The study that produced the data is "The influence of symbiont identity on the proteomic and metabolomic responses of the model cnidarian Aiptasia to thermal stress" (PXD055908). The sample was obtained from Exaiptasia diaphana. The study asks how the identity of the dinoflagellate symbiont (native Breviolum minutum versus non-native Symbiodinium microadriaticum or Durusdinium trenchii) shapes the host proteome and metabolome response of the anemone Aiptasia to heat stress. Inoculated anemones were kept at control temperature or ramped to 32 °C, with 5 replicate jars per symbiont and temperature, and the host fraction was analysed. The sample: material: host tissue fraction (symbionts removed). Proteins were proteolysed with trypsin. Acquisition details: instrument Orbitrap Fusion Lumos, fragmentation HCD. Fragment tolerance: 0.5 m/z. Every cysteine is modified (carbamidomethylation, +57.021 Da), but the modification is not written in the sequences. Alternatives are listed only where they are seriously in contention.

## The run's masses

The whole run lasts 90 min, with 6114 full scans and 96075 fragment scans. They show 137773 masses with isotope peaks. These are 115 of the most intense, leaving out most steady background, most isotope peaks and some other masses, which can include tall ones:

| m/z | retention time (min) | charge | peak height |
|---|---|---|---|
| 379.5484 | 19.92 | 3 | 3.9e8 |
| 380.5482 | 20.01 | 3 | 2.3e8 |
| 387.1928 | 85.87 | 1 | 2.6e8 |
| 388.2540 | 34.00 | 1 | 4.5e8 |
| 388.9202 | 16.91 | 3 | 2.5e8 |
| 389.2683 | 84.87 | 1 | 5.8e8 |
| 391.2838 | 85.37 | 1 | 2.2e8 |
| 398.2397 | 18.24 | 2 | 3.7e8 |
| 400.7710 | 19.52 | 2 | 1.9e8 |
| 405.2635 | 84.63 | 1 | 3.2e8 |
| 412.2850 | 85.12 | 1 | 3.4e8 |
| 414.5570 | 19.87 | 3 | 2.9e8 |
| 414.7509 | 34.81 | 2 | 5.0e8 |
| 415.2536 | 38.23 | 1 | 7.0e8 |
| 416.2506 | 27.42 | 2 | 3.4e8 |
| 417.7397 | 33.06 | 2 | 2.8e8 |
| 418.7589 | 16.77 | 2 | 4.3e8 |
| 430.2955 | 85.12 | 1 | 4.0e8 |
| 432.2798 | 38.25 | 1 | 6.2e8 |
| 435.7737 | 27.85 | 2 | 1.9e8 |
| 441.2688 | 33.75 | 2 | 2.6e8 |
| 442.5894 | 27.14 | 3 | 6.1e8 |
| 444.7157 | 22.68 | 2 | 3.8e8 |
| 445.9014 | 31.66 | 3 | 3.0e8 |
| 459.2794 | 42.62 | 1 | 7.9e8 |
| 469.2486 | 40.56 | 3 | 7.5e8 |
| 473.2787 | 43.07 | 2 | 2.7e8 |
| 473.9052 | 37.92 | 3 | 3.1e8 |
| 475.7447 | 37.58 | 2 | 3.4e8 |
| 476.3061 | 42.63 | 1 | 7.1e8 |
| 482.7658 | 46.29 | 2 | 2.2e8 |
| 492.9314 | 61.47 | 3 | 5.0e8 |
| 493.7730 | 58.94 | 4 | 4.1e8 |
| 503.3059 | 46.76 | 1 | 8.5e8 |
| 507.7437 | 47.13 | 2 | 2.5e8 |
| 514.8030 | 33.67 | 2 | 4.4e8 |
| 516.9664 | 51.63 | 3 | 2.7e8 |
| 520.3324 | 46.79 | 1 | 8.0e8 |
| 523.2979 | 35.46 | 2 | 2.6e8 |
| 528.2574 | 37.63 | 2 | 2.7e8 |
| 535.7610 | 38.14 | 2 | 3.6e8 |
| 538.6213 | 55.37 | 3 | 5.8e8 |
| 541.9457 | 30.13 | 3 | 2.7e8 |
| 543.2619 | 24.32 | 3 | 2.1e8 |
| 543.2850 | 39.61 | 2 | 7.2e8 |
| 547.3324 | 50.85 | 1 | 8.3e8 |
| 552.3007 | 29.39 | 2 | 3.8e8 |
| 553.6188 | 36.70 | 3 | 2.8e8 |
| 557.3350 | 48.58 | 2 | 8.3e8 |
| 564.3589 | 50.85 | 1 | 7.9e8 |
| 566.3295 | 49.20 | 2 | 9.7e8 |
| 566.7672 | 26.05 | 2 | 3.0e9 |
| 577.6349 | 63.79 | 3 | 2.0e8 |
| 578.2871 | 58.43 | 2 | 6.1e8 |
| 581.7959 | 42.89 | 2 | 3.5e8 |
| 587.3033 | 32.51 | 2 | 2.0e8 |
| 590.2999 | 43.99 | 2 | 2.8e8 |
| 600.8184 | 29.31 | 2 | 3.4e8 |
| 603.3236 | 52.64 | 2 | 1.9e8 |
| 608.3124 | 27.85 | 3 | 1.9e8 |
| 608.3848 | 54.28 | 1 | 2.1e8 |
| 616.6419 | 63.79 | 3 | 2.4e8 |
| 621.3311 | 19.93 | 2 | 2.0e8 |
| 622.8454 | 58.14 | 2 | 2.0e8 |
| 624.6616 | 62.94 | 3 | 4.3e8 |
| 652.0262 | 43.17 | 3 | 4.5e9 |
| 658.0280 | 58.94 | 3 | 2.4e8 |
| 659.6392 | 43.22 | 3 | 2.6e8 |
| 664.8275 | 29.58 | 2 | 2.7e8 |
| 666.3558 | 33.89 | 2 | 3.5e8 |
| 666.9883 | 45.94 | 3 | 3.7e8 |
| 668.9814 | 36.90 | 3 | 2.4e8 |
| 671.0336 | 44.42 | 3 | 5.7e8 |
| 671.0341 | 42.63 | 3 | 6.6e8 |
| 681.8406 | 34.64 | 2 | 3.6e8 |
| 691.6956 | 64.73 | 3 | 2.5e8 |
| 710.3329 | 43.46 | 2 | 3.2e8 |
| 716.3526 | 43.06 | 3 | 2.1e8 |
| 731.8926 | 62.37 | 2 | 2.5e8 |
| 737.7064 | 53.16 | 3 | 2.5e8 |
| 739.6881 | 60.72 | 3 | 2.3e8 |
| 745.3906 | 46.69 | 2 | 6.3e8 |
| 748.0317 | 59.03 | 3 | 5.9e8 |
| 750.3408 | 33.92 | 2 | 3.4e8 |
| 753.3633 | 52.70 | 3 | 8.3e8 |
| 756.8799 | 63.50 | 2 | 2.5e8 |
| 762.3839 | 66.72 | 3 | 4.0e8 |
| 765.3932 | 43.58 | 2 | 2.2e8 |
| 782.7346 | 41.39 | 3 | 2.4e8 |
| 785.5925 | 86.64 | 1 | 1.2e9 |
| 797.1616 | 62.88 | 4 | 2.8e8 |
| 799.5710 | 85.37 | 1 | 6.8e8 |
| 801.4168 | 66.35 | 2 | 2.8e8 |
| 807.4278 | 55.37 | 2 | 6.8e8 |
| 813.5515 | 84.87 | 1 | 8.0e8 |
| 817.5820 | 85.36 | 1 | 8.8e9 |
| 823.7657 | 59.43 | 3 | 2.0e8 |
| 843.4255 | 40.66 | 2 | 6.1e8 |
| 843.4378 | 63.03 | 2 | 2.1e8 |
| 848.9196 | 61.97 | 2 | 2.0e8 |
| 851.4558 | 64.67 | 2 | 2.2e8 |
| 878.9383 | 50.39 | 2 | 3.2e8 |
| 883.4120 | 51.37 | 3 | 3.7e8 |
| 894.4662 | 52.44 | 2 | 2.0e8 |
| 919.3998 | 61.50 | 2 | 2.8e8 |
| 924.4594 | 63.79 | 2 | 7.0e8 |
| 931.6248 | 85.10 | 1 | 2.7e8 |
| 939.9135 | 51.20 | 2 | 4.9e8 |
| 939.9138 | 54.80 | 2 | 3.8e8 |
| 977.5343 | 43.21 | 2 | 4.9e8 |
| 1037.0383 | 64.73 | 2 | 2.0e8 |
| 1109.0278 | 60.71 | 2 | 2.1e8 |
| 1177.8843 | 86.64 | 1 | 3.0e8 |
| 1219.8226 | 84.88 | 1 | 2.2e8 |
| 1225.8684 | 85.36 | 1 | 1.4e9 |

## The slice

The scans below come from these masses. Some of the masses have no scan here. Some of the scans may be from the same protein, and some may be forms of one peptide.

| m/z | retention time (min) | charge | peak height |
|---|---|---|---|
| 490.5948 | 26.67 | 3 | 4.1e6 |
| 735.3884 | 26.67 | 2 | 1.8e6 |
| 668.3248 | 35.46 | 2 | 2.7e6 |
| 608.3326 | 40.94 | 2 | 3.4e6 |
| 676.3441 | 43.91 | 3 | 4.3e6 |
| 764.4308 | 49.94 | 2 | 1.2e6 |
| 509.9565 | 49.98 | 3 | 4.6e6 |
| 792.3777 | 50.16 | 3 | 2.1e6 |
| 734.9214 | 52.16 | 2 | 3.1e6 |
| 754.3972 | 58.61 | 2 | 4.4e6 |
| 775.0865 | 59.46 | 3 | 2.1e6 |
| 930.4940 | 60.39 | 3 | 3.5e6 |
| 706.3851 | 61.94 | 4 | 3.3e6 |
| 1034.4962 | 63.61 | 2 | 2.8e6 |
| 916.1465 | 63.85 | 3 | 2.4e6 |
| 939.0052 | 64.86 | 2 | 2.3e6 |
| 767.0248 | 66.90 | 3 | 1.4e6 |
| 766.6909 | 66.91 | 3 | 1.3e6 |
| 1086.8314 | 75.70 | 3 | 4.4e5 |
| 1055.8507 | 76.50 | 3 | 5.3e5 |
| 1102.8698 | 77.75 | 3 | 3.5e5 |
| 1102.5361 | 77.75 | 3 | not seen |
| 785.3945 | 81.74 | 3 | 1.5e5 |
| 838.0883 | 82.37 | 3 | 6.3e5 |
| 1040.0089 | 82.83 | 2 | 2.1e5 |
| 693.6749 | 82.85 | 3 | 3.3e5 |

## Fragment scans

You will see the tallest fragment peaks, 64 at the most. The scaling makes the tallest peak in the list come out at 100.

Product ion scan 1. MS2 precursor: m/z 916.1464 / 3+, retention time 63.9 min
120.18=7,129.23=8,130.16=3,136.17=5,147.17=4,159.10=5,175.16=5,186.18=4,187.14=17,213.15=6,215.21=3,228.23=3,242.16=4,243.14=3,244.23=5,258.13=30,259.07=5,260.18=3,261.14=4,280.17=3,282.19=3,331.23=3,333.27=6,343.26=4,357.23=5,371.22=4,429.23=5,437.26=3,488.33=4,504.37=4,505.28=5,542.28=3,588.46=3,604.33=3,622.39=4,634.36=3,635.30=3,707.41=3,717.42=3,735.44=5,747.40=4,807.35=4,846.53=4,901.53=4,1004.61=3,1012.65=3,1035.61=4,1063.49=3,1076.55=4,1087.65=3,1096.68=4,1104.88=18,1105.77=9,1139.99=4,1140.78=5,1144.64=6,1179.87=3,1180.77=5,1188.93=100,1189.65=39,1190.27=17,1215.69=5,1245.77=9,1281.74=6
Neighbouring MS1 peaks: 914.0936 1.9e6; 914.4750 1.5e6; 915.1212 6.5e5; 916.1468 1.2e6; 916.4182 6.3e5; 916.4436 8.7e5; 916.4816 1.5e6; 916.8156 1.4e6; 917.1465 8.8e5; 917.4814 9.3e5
Best match: DAAIPAPSLIRPLPEETEVLEGDSAR
Assignment confidence: 0.99
Source protein: non-specific serine/threonine protein kinase (A0A913YCT5)
Fragment matches: 159.10 a2, 175.16 y1, 187.14 b2, 228.23 y2-H2O, 258.13 b3, 333.27 y3, 343.26 a4, 371.22 b4, 505.28 y5, 634.36 y6, 747.40 y7, 846.53 y8, 1012.65 y18^2, 1076.55 y10, 1087.65 b11-H2O, 1104.88 y20^2, 1188.93 y22^2

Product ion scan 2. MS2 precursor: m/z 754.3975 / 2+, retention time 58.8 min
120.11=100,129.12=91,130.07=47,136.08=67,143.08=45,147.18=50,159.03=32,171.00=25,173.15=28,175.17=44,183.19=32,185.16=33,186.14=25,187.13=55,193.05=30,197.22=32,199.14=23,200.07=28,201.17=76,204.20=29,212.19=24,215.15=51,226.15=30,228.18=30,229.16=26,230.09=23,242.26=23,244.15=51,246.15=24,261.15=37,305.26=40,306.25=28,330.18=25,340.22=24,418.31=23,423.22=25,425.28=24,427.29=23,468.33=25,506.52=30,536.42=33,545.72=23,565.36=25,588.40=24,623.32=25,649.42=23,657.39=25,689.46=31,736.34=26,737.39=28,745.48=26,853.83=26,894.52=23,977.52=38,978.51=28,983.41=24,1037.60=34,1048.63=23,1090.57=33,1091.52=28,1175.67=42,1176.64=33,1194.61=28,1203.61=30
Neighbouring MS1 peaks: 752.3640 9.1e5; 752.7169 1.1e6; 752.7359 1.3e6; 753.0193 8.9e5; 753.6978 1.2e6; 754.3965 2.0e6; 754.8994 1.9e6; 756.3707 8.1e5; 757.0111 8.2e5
Best match: ITVEEDTAILEFK
Assignment confidence: 0.95
Source protein: non-specific serine/threonine protein kinase (A0A913YCT5)
Fragment matches: 120.11 Imm-F, 129.12 y1-H2O, 147.18 y1, 187.13 a2, 197.22 b2-H2O, 215.15 b2, 423.22 y3, 425.28 b4-H2O, 536.42 y4, 649.42 y5, 745.48 precursor-H2O^2, 1048.63 y9-NH3, 1194.61 y10

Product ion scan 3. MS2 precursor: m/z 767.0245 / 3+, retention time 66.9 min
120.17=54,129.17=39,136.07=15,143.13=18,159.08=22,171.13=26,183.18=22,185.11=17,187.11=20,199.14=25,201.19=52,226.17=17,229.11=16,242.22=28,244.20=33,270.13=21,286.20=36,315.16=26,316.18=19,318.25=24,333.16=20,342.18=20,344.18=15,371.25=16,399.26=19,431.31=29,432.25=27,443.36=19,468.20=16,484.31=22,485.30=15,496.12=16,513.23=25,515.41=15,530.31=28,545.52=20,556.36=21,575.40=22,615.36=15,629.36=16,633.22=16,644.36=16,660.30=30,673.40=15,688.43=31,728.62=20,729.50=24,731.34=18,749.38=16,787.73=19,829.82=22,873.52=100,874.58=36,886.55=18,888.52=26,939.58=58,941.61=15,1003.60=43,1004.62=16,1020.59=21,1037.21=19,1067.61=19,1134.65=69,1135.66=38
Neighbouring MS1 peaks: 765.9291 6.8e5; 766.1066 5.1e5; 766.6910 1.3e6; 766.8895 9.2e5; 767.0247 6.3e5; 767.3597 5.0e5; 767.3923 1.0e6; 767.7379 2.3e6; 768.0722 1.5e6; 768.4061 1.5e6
Best match: VVAENAFGEDFCDAEVIVEGK as its M+1 isotope
Assignment confidence: 0.90
Source protein: non-specific serine/threonine protein kinase (A0A913YCT5)
Fragment matches: 120.17 Imm-F, 129.17 y1-H2O, 171.13 a2, 187.11 y2-NH3, 199.14 b2, 242.22 a3, 270.13 b3, 315.16 y3-H2O, 333.16 y3, 371.25 a4, 399.26 b4, 513.23 b5, 545.52 y5, 644.36 y6, 731.34 b7, 941.61 y17-H2O^2 or y9-H2O, 1067.61 b20-H2O^2

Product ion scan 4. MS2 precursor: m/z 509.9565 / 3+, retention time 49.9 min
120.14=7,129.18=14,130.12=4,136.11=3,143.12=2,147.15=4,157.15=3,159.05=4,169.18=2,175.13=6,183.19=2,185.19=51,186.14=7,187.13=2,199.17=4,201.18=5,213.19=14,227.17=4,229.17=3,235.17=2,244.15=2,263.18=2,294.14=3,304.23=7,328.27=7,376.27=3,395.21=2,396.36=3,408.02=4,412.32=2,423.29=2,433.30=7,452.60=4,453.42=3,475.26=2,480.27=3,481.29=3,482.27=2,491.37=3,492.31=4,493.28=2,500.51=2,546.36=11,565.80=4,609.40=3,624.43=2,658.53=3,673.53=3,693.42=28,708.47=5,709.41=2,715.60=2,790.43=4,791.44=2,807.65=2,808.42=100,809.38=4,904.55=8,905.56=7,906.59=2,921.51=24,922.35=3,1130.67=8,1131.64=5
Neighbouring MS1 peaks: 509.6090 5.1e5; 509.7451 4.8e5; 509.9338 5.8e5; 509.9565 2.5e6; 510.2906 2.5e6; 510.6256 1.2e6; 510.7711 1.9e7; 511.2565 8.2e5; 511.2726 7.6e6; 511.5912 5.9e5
Best match: VIGKPEPVVEWFK
Assignment confidence: 0.99
Source protein: non-specific serine/threonine protein kinase (A0A913YCT5)
Fragment matches: 120.14 Imm-F, 129.18 y1-H2O, 147.15 y1, 159.05 Imm-W, 185.19 a2, 213.19 b2, 294.14 y2, 480.27 y3, 565.80 y9^2, 624.43 b6, 658.53 y11^2, 693.42 a7, 708.47 y5, 709.41 y5+i, 904.55 y7, 1130.67 y9, 1131.64 y9+i

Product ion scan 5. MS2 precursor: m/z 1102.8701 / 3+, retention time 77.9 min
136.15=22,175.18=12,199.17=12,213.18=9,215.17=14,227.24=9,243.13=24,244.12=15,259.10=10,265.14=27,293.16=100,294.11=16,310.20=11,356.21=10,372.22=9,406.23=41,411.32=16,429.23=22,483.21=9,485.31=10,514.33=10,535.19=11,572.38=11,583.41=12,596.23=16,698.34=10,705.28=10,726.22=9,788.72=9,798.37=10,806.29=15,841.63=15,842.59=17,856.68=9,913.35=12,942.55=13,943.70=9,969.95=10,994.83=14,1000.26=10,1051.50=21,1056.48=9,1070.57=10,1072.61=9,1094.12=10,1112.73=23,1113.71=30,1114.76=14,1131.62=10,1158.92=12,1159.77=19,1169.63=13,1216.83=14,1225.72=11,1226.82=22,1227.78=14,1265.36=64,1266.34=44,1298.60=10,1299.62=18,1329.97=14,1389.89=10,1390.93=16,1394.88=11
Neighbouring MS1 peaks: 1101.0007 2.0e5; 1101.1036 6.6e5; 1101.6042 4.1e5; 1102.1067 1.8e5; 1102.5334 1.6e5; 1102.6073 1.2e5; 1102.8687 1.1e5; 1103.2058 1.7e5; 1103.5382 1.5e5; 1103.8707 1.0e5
Best match: YEIIEEPDTDLYTLVINDVTRDDTATYK as its M+1 isotope
Assignment confidence: 0.85
Close rivals: YEIIEEPDTDLYTLVIN[+0.9840]DVTRDDTATYK 0.10
Either deamidation, or the instrument picked a heavier isotope.
Source protein: non-specific serine/threonine protein kinase (A0A913YCT5)
Fragment matches, assuming the first: 136.15 Imm-Y, 265.14 a2, 293.16 b2, 310.20 y2, 406.23 b3, 411.32 y3, 485.31 y8^2, 583.41 y5, 698.34 y6, 806.29 y14^2, 913.35 y16^2, 994.83 y17^2, 1051.50 y18^2, 1070.57 y9, 1072.61 b9-H2O, 1169.63 y10, 1216.83 y21^2, 1265.36 y22^2, 1329.97 y23^2

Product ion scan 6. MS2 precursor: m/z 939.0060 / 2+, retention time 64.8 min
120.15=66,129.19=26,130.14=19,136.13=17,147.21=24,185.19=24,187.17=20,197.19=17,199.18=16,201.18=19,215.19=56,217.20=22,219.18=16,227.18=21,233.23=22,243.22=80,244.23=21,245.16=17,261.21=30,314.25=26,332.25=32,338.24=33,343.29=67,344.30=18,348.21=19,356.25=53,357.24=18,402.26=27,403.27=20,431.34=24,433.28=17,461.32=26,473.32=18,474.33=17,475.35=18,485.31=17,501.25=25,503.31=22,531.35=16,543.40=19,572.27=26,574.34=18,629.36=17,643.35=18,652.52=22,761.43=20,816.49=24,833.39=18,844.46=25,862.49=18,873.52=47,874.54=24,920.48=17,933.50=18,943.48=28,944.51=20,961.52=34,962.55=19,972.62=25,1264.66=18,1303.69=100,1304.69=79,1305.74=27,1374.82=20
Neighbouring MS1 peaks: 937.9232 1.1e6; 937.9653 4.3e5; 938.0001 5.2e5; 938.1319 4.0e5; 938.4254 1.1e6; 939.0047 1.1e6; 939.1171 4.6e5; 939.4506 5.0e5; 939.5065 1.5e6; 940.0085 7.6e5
Best match: EILFAPSFVGGTDTVPVK
Assignment confidence: 0.99
Source protein: non-specific serine/threonine protein kinase (A0A913YCT5)
Fragment matches: 120.15 Imm-F, 129.19 y1-H2O, 147.21 y1, 215.19 a2, 243.22 b2, 338.24 b3-H2O, 343.29 y3, 356.25 b3, 357.24 b3+i, 475.35 a4, 485.31 b4-H2O, 503.31 b4, 543.40 y5, 574.34 b5, 643.35 a6 or y13-H2O^2, 652.52 y13^2, 761.43 y15^2, 816.49 y8, 873.52 y9, 874.54 y9+i, 972.62 y10, 1303.69 y13, 1304.69 y13+i, 1374.82 y14

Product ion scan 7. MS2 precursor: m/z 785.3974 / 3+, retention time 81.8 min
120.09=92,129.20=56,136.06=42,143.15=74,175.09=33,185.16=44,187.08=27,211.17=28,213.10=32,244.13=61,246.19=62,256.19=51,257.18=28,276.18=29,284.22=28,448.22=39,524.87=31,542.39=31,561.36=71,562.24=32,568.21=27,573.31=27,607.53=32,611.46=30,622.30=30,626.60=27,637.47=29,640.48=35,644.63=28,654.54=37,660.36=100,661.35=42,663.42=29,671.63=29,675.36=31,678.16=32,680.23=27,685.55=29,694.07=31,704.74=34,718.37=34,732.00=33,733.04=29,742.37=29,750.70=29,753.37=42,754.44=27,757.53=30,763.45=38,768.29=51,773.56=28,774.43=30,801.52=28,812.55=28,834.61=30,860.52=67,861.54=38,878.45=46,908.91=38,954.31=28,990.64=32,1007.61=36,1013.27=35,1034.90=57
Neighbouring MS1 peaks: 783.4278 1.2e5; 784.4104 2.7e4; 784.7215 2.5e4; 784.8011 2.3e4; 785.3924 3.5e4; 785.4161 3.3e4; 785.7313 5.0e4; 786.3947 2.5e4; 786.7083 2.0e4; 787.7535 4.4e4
Best match: FKLIDDEEEDLFSLVISDAR
Assignment confidence: 0.99
Source protein: non-specific serine/threonine protein kinase (A0A913YCT5)
Fragment matches: 120.09 Imm-F, 175.09 y1, 246.19 y2, 276.18 b2, 448.22 y4, 561.36 y5, 562.24 y5+i, 660.36 y6, 661.35 y6+i, 773.56 y7, 860.52 y8, 954.31 b16^2, 1007.61 y9

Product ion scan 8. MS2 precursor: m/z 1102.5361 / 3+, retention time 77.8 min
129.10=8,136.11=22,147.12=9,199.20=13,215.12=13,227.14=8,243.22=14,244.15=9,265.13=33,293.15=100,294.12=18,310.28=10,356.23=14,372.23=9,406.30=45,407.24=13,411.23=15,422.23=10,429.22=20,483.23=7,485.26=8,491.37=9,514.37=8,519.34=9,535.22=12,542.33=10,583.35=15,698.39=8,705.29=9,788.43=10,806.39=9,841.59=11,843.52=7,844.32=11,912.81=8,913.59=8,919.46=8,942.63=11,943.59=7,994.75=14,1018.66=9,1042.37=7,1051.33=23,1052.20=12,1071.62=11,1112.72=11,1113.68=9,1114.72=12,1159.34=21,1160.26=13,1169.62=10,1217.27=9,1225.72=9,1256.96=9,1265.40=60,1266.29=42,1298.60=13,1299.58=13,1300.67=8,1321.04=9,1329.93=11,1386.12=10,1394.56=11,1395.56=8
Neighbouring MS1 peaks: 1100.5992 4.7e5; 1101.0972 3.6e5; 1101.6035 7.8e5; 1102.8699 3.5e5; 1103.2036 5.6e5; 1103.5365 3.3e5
Best match: YEIIEEPDTDLYTLVINDVTRDDTATYK
Assignment confidence: 0.99
Source protein: non-specific serine/threonine protein kinase (A0A913YCT5)
Fragment matches: 129.10 y1-H2O, 136.11 Imm-Y, 147.12 y1, 265.13 a2, 293.15 b2, 310.28 y2, 406.30 b3, 407.24 b3+i, 411.23 y3, 485.26 y8^2, 491.37 a4, 519.34 b4, 583.35 y5, 698.39 y6, 806.39 y14^2, 912.81 y16^2, 994.75 y17^2, 1051.33 y18^2, 1159.34 y20^2, 1169.62 y10, 1265.40 y22^2, 1329.93 y23^2, 1394.56 y24^2

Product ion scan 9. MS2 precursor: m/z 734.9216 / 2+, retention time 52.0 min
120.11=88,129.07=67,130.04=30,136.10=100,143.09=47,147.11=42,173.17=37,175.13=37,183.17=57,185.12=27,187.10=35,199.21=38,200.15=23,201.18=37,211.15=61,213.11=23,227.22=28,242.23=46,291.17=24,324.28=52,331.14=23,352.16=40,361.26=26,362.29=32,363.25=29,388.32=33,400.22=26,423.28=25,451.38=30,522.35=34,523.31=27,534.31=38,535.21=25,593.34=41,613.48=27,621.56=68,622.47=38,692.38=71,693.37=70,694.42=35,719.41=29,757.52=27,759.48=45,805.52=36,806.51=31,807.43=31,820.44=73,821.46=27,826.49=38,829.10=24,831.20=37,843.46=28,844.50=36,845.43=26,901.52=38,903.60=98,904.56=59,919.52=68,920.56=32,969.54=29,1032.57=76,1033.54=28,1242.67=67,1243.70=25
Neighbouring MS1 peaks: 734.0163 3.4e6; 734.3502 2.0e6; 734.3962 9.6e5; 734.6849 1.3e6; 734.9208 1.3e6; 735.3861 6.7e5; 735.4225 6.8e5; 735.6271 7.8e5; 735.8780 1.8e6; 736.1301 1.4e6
Best match: IIPLLVTENETAR
Assignment confidence: 0.95
Source protein: non-specific serine/threonine protein kinase (A0A913YCT5)
Fragment matches: 175.13 y1, 199.21 a2, 227.22 b2, 324.28 b3, 719.41 y6, 820.44 y7, 821.46 y7+i, 919.52 y8, 920.56 y8+i, 1032.57 y9, 1033.54 y9+i, 1242.67 y11, 1243.70 y11+i

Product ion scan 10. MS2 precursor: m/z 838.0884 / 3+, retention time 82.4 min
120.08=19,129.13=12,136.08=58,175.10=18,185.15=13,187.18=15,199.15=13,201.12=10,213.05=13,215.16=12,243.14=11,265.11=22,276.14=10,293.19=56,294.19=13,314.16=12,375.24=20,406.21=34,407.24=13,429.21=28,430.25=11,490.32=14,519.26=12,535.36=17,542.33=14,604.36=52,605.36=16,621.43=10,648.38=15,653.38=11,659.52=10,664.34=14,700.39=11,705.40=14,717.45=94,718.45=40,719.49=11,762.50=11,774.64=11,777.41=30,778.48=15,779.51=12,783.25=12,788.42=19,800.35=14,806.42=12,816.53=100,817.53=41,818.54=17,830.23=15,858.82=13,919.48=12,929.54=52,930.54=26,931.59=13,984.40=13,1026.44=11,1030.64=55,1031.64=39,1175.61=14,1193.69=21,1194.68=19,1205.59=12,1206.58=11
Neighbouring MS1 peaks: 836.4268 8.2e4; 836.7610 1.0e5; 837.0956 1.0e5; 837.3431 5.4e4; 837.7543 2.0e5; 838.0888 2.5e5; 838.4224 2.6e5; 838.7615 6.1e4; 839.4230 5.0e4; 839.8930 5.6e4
Best match: YEIIEEPDTDLYTLVINDVTR as its M+1 isotope
Assignment confidence: 0.99
Source protein: non-specific serine/threonine protein kinase (A0A913YCT5)
Fragment matches: 136.08 Imm-Y, 175.10 y1, 265.11 a2, 276.14 y2, 293.19 b2, 375.24 y3, 406.21 b3, 407.24 b3+i, 490.32 y4, 519.26 b4, 604.36 y5, 605.36 y5+i, 648.38 b5, 700.39 y6-NH3, 717.45 y6, 718.45 y6+i, 777.41 b6, 778.48 b6+i, 816.53 y7, 817.53 y7+i, 929.54 y8, 930.54 y8+i, 1030.64 y9, 1031.64 y9+i, 1193.69 y10, 1194.68 y10+i, 1205.59 b10, 1206.58 b10+i

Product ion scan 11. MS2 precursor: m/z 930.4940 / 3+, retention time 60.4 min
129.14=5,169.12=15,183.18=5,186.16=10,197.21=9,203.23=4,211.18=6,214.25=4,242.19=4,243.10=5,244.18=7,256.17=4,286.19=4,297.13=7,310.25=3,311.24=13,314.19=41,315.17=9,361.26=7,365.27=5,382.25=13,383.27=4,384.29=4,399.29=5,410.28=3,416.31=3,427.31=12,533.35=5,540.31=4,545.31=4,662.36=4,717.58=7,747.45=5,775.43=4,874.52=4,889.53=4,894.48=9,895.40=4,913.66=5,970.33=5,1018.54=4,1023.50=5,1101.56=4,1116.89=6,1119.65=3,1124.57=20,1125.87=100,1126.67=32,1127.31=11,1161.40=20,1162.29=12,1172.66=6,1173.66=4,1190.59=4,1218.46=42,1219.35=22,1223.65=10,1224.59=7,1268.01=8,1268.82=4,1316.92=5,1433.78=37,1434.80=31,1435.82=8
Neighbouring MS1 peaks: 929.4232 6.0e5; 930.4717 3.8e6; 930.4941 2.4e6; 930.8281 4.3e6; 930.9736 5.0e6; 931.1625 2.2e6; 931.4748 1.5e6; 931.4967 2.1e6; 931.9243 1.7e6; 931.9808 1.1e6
Best match: SAPVNAPTLIRPLPEETEVLEGDSVR
Assignment confidence: 0.90
Source protein: non-specific serine/threonine protein kinase (A0A913YCT5)
Fragment matches: 361.26 y3, 533.35 y5, 540.31 b6, 662.36 y6, 775.43 y7, 874.52 y8, 894.48 b17^2, 913.66 y16^2, 970.33 y17^2, 1125.87 y20^2, 1161.40 y21^2, 1218.46 y22^2, 1268.01 y23^2

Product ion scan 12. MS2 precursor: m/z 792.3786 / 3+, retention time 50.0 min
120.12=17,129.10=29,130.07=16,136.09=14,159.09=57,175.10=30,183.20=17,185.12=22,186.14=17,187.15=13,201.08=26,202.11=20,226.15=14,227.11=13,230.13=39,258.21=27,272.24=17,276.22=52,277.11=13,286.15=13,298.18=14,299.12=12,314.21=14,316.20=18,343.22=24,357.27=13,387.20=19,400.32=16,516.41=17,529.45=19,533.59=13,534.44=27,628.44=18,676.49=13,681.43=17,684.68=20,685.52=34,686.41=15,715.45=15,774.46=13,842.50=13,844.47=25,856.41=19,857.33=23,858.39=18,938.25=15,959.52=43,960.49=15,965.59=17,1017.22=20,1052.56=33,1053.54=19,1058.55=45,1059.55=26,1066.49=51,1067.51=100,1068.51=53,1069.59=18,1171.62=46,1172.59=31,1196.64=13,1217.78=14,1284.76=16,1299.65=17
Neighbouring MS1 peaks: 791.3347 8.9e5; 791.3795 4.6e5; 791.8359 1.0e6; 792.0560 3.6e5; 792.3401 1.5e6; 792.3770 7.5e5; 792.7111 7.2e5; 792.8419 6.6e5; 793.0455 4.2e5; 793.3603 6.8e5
Best match: NDLGTSSSEAEILVDEADEKPR
Assignment confidence: 0.99
Source protein: non-specific serine/threonine protein kinase (A0A913YCT5)
Fragment matches: 175.10 y1, 230.13 b2, 272.24 y2, 343.22 b3, 400.32 y3, 529.45 y4, 715.45 y6, 844.47 y7, 938.25 y17^2, 959.52 y8, 960.49 y8+i, 1017.22 y19^2, 1052.56 b20^2, 1058.55 y9, 1059.55 y9+i, 1171.62 y10, 1172.59 y10+i, 1284.76 y11, 1299.65 b13-H2O

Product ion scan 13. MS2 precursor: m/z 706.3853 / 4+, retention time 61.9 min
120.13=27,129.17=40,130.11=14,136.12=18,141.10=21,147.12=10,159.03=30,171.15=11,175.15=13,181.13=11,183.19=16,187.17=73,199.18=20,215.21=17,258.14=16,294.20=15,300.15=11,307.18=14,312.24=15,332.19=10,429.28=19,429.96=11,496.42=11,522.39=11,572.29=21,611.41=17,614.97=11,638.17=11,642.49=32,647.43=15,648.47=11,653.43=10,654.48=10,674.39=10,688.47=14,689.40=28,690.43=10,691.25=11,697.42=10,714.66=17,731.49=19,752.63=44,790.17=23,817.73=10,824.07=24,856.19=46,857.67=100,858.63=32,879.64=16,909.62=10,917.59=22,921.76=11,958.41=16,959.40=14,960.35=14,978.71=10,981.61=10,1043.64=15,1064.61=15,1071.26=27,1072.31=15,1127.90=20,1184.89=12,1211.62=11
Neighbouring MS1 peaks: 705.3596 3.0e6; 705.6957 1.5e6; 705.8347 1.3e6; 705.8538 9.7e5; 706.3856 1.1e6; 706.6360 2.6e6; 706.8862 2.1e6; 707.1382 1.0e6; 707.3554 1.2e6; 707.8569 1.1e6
Best match: GEAPTLLADLKPIETTEGEPIKLVCK
Assignment confidence: 0.99
Source protein: non-specific serine/threonine protein kinase (A0A913YCT5)
Fragment matches: 129.17 y1-H2O, 147.12 y1, 187.17 b2, 258.14 b3, 307.18 y2, 522.39 y9^2, 572.29 y15^3, 614.97 y16^3, 647.43 y5, 714.66 y19^3, 752.63 y13^2, 790.17 y21^3, 856.19 y23^3, 857.67 y7 or y15^2, 921.76 y16^2, 981.61 b10, 1043.64 y9, 1071.26 y19^2, 1127.90 y20^2

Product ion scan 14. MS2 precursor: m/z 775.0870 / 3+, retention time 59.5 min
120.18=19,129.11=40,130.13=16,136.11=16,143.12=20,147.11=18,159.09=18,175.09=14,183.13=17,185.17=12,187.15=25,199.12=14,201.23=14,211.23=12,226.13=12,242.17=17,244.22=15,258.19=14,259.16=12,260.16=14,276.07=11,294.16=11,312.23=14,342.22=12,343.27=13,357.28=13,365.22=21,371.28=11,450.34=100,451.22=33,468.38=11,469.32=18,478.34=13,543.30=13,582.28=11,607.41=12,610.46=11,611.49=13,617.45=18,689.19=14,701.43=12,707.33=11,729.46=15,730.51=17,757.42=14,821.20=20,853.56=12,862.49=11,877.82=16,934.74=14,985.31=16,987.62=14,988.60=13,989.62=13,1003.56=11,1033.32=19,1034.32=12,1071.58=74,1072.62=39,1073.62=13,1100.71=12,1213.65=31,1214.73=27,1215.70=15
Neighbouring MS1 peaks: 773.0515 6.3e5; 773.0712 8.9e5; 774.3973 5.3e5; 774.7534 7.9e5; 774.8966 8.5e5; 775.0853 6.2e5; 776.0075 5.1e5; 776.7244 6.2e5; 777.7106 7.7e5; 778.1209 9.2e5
Best match: GEAPTLLADLKPIETTEGEPIK as its M+1 isotope
Assignment confidence: 0.90
Source protein: non-specific serine/threonine protein kinase (A0A913YCT5)
Fragment matches: 129.11 y1-H2O, 147.11 y1, 159.09 a2, 187.15 b2, 242.17 y2-H2O, 258.19 b3, 260.16 y2, 357.28 y3, 468.38 y4-H2O, 469.32 y4-NH3, 543.30 y5, 607.41 y11^2, 821.20 y15^2, 877.82 y16^2, 1003.56 y9, 1033.32 y19^2, 1213.65 y11, 1214.73 y11+i

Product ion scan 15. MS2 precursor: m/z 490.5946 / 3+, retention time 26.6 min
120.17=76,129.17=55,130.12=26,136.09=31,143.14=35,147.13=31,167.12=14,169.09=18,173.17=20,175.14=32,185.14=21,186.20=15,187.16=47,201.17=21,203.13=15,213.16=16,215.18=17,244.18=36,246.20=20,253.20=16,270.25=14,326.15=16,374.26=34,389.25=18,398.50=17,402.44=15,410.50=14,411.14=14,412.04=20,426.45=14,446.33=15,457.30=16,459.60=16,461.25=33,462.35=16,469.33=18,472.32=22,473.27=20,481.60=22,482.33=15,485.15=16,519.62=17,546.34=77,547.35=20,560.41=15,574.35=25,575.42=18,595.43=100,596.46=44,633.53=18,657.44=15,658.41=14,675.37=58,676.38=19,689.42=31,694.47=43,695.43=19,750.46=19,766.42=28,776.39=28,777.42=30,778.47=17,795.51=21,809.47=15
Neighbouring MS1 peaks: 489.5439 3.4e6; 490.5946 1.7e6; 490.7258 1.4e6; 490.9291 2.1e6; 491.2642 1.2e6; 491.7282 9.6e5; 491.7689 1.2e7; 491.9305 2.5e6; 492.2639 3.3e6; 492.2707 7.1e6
Best match: LRPLDVTEGDQAR
Assignment confidence: 0.98
Source protein: non-specific serine/threonine protein kinase (A0A913YCT5)
Fragment matches: 175.14 y1, 246.20 y2, 253.20 b2-NH3, 270.25 b2, 374.26 y3, 398.50 b7^2, 546.34 y5, 547.35 y5+i, 595.43 b5, 596.46 b5+i, 675.37 y6, 676.38 y6+i, 694.47 b6, 695.43 b6+i, 776.39 y7, 795.51 b7

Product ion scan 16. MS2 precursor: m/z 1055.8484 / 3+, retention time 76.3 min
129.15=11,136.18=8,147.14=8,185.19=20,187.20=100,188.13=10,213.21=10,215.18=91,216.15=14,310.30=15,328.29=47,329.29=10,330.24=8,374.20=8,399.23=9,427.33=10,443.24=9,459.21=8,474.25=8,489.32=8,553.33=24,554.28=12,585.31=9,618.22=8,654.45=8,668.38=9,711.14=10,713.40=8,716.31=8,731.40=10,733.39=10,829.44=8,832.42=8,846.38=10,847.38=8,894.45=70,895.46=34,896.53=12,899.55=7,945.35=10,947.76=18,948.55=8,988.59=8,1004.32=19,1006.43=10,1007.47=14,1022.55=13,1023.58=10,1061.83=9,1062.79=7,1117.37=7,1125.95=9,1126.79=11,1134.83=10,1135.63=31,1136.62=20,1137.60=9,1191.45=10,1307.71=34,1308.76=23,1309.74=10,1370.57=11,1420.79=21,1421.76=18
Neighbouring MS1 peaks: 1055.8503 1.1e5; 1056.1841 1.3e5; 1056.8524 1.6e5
Best match: TIIVDDEEEDLCSLIIGDLKPEDSGVYK
Assignment confidence: 0.99
Source protein: non-specific serine/threonine protein kinase (A0A913YCT5)
Fragment matches: 129.15 y1-H2O, 136.18 Imm-Y, 147.14 y1, 187.20 a2, 215.18 b2, 310.30 y2 or b3-H2O, 328.29 b3, 399.23 y7^2, 427.33 b4, 553.33 y5, 654.45 y12^2, 668.38 y6, 711.14 y13^2, 894.45 y8, 895.46 y8+i, 947.76 y17^2, 1004.32 y18^2, 1022.55 y9, 1023.58 y9+i, 1061.83 y19^2, 1135.63 y10, 1307.71 y12, 1308.76 y12+i, 1420.79 y13, 1421.76 y13+i

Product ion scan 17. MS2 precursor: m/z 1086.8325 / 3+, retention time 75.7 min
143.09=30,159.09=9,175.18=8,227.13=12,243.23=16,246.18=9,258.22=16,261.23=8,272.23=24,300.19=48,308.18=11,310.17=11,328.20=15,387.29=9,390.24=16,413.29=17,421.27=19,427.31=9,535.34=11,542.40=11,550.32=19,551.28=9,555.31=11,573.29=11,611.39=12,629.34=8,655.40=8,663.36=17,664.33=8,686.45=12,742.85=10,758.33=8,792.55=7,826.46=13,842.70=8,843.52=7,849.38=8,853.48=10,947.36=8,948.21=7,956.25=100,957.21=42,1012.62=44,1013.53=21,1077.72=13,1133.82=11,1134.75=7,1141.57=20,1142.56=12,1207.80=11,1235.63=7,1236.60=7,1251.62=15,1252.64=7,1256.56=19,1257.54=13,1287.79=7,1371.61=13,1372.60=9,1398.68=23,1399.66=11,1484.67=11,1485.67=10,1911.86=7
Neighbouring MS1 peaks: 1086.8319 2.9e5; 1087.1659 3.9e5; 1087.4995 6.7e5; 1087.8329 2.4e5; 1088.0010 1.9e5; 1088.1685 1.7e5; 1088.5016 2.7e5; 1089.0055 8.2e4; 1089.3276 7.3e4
Best match: TGVEGELCFLEIPETVLDDEGEYKCEAR
Assignment confidence: 0.99
Source protein: non-specific serine/threonine protein kinase (A0A913YCT5)
Fragment matches: 159.09 b2, 175.18 y1, 246.18 y2, 258.22 b3, 387.29 b4, 535.34 y4, 555.31 b6-H2O, 573.29 b6, 663.36 y5, 664.33 y5+i, 686.45 b7 or y11^2, 742.85 y12^2, 792.55 y13^2, 826.46 y6, 956.25 y16^2, 1012.62 y17^2 or y8, 1133.82 y19^2, 1141.57 y9, 1142.56 y9+i, 1235.63 b11, 1256.56 y10, 1257.54 y10+i, 1371.61 y11, 1372.60 y11+i, 1484.67 y12, 1485.67 y12+i

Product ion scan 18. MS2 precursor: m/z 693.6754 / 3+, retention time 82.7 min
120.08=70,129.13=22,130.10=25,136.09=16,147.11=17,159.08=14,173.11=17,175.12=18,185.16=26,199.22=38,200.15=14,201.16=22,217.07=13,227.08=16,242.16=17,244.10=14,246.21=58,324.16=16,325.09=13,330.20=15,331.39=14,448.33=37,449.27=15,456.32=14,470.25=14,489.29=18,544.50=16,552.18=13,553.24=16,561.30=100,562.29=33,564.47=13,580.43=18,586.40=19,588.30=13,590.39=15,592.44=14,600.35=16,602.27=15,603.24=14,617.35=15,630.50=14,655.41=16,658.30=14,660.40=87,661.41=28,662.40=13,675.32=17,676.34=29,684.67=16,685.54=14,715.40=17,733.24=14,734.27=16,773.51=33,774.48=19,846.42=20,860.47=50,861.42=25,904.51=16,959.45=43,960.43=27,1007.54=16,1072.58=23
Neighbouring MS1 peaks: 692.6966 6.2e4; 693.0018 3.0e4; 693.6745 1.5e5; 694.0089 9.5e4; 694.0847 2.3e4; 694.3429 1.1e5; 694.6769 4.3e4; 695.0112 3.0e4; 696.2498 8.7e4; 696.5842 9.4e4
Compared with scan 7, this peptide measures about 275.17 Da lighter. The peaks in common include scan 7's y1, y2, y4, y5, y6, y7, y8 and y9.
Best match: LIDDEEEDLFSLVISDAR
Assignment confidence: 0.99
Source protein: non-specific serine/threonine protein kinase (A0A913YCT5)
Fragment matches: 120.08 Imm-F, 175.12 y1, 199.22 a2, 227.08 b2, 246.21 y2, 324.16 b3-H2O, 448.33 y4, 449.27 y4+i, 561.30 y5, 562.29 y5+i, 586.40 b5, 660.40 y6, 661.41 y6+i, 715.40 b6, 773.51 y7, 774.48 y7+i, 860.47 y8, 861.42 y8+i, 959.45 b8, 960.43 b8+i, 1007.54 y9, 1072.58 b9

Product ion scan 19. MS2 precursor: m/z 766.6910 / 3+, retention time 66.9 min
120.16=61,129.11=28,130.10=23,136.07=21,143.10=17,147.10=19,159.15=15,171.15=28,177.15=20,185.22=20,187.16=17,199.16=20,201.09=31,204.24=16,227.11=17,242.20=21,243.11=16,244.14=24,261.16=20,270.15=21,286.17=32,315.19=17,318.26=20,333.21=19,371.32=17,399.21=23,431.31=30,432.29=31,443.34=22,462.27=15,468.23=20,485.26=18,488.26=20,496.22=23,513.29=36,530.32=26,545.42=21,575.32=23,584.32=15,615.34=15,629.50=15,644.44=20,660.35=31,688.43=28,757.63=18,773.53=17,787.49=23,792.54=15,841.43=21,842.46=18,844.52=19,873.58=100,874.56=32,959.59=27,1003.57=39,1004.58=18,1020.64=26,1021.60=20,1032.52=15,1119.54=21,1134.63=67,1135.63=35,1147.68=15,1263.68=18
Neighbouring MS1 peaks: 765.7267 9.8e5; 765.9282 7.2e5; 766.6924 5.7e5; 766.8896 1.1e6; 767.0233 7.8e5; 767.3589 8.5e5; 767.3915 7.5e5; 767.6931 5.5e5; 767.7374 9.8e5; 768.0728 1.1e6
Best match: VVAENAFGEDFCDAEVIVEGK
Assignment confidence: 0.99
Source protein: non-specific serine/threonine protein kinase (A0A913YCT5)
Fragment matches: 120.16 Imm-F, 129.11 y1-H2O, 147.10 y1, 171.15 a2, 187.16 y2-NH3, 199.16 b2, 204.24 y2, 242.20 a3, 270.15 b3, 315.19 y3-H2O, 333.21 y3, 399.21 b4, 432.29 y4, 485.26 a5, 496.22 b5-NH3, 513.29 b5, 545.42 y5, 584.32 b6, 644.44 y6, 773.53 y7, 844.52 y8, 959.59 y9, 1032.52 b10, 1119.54 y10

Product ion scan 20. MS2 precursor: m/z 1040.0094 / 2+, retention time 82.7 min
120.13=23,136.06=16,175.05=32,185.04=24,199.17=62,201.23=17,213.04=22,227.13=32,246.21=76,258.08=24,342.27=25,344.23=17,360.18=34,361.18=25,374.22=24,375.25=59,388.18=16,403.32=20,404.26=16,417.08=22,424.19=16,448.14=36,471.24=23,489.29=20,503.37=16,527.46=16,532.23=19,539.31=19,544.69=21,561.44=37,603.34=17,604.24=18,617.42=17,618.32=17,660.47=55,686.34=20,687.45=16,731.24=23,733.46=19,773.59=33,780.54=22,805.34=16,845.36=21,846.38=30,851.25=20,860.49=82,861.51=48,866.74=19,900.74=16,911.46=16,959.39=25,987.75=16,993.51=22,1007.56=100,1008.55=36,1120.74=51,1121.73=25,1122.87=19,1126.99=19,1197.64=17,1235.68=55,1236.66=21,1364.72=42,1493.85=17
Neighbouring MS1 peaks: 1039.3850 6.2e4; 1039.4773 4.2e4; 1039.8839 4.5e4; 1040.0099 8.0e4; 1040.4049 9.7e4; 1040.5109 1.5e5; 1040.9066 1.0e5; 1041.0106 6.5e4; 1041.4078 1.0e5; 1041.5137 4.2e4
Same neutral mass as scan 18, in a different charge state and at about the same time. The peaks in common include that scan's y1, y2, y4, y5, y6, y7, y8 and y9.
Best match: LIDDEEEDLFSLVISDAR
Assignment confidence: 0.99
Source protein: non-specific serine/threonine protein kinase (A0A913YCT5)
Fragment matches: 120.13 Imm-F, 175.05 y1, 199.17 a2, 227.13 b2, 246.21 y2, 342.27 b3, 344.23 y3-NH3, 448.14 y4, 561.44 y5, 618.32 y11^2, 660.47 y6, 773.59 y7, 860.49 y8, 861.51 y8+i, 959.39 b8, 1007.56 y9, 1008.55 y9+i, 1120.74 y10, 1121.73 y10+i, 1235.68 y11, 1236.66 y11+i, 1364.72 y12, 1493.85 y13

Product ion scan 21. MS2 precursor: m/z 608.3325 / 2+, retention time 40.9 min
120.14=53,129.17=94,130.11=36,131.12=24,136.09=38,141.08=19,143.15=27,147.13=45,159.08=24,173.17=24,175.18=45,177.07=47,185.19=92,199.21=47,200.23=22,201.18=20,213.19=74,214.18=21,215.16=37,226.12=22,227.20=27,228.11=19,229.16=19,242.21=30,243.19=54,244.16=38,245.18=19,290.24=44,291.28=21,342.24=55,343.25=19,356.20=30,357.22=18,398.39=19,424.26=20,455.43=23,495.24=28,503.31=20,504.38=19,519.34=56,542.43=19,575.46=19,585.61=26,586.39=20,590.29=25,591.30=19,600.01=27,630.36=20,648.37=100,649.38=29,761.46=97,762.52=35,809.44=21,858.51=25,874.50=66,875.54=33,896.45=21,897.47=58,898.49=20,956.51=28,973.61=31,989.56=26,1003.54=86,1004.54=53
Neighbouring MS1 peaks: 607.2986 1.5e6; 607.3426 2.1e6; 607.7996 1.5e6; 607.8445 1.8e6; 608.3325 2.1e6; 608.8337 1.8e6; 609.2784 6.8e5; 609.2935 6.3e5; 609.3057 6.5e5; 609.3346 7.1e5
Best match: VLELIEGESAR
Assignment confidence: 0.99
Source protein: non-specific serine/threonine protein kinase (A0A913YCT5)
Fragment matches: 175.18 y1, 185.19 a2, 213.19 b2, 342.24 b3, 455.43 b4, 519.34 y5, 630.36 y6-H2O, 648.37 y6, 649.38 y6+i, 761.46 y7, 762.52 y7+i, 874.50 y8, 875.54 y8+i, 1003.54 y9, 1004.54 y9+i

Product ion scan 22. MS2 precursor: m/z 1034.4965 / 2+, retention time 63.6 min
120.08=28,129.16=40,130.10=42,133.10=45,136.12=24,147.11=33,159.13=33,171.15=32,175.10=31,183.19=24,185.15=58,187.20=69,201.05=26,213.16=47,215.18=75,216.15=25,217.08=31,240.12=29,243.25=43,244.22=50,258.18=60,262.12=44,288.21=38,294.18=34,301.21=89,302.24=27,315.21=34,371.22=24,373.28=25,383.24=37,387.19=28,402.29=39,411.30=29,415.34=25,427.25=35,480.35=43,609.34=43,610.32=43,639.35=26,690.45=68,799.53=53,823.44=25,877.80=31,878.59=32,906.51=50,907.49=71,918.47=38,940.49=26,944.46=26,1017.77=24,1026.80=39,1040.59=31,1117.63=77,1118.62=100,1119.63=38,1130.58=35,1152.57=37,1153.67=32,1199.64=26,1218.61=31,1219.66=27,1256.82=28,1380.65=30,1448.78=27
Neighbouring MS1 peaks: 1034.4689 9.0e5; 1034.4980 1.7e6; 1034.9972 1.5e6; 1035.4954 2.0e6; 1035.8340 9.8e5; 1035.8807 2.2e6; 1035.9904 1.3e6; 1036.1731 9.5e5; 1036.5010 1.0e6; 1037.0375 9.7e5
Best match: LVCTFNDTPNPTVEWFK
Assignment confidence: 0.99
Source protein: non-specific serine/threonine protein kinase (A0A913YCT5)
Fragment matches: 120.08 Imm-F, 129.16 y1-H2O, 147.11 y1, 159.13 Imm-W, 185.15 a2, 213.16 b2, 294.18 y2, 373.28 b3, 480.35 y3, 609.34 y4, 906.51 y7, 1117.63 y9, 1218.61 y10, 1219.66 y10+i

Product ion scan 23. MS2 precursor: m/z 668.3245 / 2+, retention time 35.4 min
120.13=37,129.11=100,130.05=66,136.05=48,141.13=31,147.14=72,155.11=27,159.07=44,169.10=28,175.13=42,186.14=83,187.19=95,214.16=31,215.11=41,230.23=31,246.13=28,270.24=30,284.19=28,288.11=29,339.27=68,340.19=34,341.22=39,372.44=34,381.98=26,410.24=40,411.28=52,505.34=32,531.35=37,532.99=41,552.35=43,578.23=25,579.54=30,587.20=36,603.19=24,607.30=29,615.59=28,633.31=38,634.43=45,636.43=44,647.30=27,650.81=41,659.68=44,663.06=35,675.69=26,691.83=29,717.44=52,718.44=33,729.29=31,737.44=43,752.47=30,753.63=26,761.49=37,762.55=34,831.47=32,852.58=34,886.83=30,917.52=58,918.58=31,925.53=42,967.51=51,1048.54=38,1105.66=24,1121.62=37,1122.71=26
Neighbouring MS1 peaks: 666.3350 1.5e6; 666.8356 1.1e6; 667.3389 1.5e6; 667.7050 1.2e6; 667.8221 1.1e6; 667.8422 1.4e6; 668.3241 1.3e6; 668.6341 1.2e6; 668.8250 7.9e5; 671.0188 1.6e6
Best match: DVGPDDTGAYVVK
Assignment confidence: 0.99
Source protein: non-specific serine/threonine protein kinase (A0A913YCT5)
Fragment matches: 129.11 y1-H2O, 136.05 Imm-Y, 147.14 y1, 187.19 a2, 215.11 b2, 246.13 y2, 532.99 y10^2, 579.54 y5, 636.43 y6, 659.68 precursor-H2O^2, 737.44 y7, 852.58 y8, 967.51 y9, 1121.62 y11, 1122.71 y11+i

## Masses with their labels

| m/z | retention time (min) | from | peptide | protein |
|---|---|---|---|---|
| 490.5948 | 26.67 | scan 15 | LRPLDVTEGDQAR | non-specific serine/threonine protein kinase (A0A913YCT5) |
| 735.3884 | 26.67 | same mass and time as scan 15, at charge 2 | LRPLDVTEGDQAR | non-specific serine/threonine protein kinase (A0A913YCT5) |
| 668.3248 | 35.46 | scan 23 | DVGPDDTGAYVVK | non-specific serine/threonine protein kinase (A0A913YCT5) |
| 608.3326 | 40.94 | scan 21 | VLELIEGESAR | non-specific serine/threonine protein kinase (A0A913YCT5) |
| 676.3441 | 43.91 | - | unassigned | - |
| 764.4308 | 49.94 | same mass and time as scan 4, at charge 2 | VIGKPEPVVEWFK | non-specific serine/threonine protein kinase (A0A913YCT5) |
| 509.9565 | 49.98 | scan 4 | VIGKPEPVVEWFK | non-specific serine/threonine protein kinase (A0A913YCT5) |
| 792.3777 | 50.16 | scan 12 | NDLGTSSSEAEILVDEADEKPR | non-specific serine/threonine protein kinase (A0A913YCT5) |
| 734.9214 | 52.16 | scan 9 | IIPLLVTENETAR | non-specific serine/threonine protein kinase (A0A913YCT5) |
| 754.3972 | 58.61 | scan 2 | ITVEEDTAILEFK | non-specific serine/threonine protein kinase (A0A913YCT5) |
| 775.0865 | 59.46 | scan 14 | GEAPTLLADLKPIETTEGEPIK as its M+1 isotope | non-specific serine/threonine protein kinase (A0A913YCT5) |
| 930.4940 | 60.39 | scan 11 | SAPVNAPTLIRPLPEETEVLEGDSVR | non-specific serine/threonine protein kinase (A0A913YCT5) |
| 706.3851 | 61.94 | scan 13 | GEAPTLLADLKPIETTEGEPIKLVCK | non-specific serine/threonine protein kinase (A0A913YCT5) |
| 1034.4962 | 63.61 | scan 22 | LVCTFNDTPNPTVEWFK | non-specific serine/threonine protein kinase (A0A913YCT5) |
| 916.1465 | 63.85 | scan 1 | DAAIPAPSLIRPLPEETEVLEGDSAR | non-specific serine/threonine protein kinase (A0A913YCT5) |
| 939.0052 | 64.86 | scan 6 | EILFAPSFVGGTDTVPVK | non-specific serine/threonine protein kinase (A0A913YCT5) |
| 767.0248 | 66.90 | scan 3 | VVAENAFGEDFCDAEVIVEGK as its M+1 isotope | non-specific serine/threonine protein kinase (A0A913YCT5) |
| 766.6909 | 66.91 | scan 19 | VVAENAFGEDFCDAEVIVEGK | non-specific serine/threonine protein kinase (A0A913YCT5) |
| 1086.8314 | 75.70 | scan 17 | TGVEGELCFLEIPETVLDDEGEYKCEAR | non-specific serine/threonine protein kinase (A0A913YCT5) |
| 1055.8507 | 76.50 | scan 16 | TIIVDDEEEDLCSLIIGDLKPEDSGVYK | non-specific serine/threonine protein kinase (A0A913YCT5) |
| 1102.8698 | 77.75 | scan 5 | YEIIEEPDTDLYTLVINDVTRDDTATYK as its M+1 isotope | non-specific serine/threonine protein kinase (A0A913YCT5) |
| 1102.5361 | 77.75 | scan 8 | YEIIEEPDTDLYTLVINDVTRDDTATYK | non-specific serine/threonine protein kinase (A0A913YCT5) |
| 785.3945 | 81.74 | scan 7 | FKLIDDEEEDLFSLVISDAR | non-specific serine/threonine protein kinase (A0A913YCT5) |
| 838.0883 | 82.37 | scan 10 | YEIIEEPDTDLYTLVINDVTR as its M+1 isotope | non-specific serine/threonine protein kinase (A0A913YCT5) |
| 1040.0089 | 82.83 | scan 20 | LIDDEEEDLFSLVISDAR | non-specific serine/threonine protein kinase (A0A913YCT5) |
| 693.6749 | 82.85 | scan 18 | LIDDEEEDLFSLVISDAR | non-specific serine/threonine protein kinase (A0A913YCT5) |

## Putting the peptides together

- Scans 1, 2, 3, 4, 5, 6, 7, 8, 9, 10, 11, 12, 13, 14, 15, 16, 17, 18, 19, 20, 21, 22 and 23: 20 peptides of non-specific serine/threonine protein kinase (A0A913YCT5). These scans cover residues 5892-5902, 5932-5959, 6046-6058, 6593-6613, 6626-6651, 6752-6764, 7072-7097, 7699-7711, 7739-7758, 7786-7803, 7942-7954, 7970-7991, 8036-8063, 8207-8223, 8289-8301, 8329-8356 and 8479-8504 of its 17855 residues.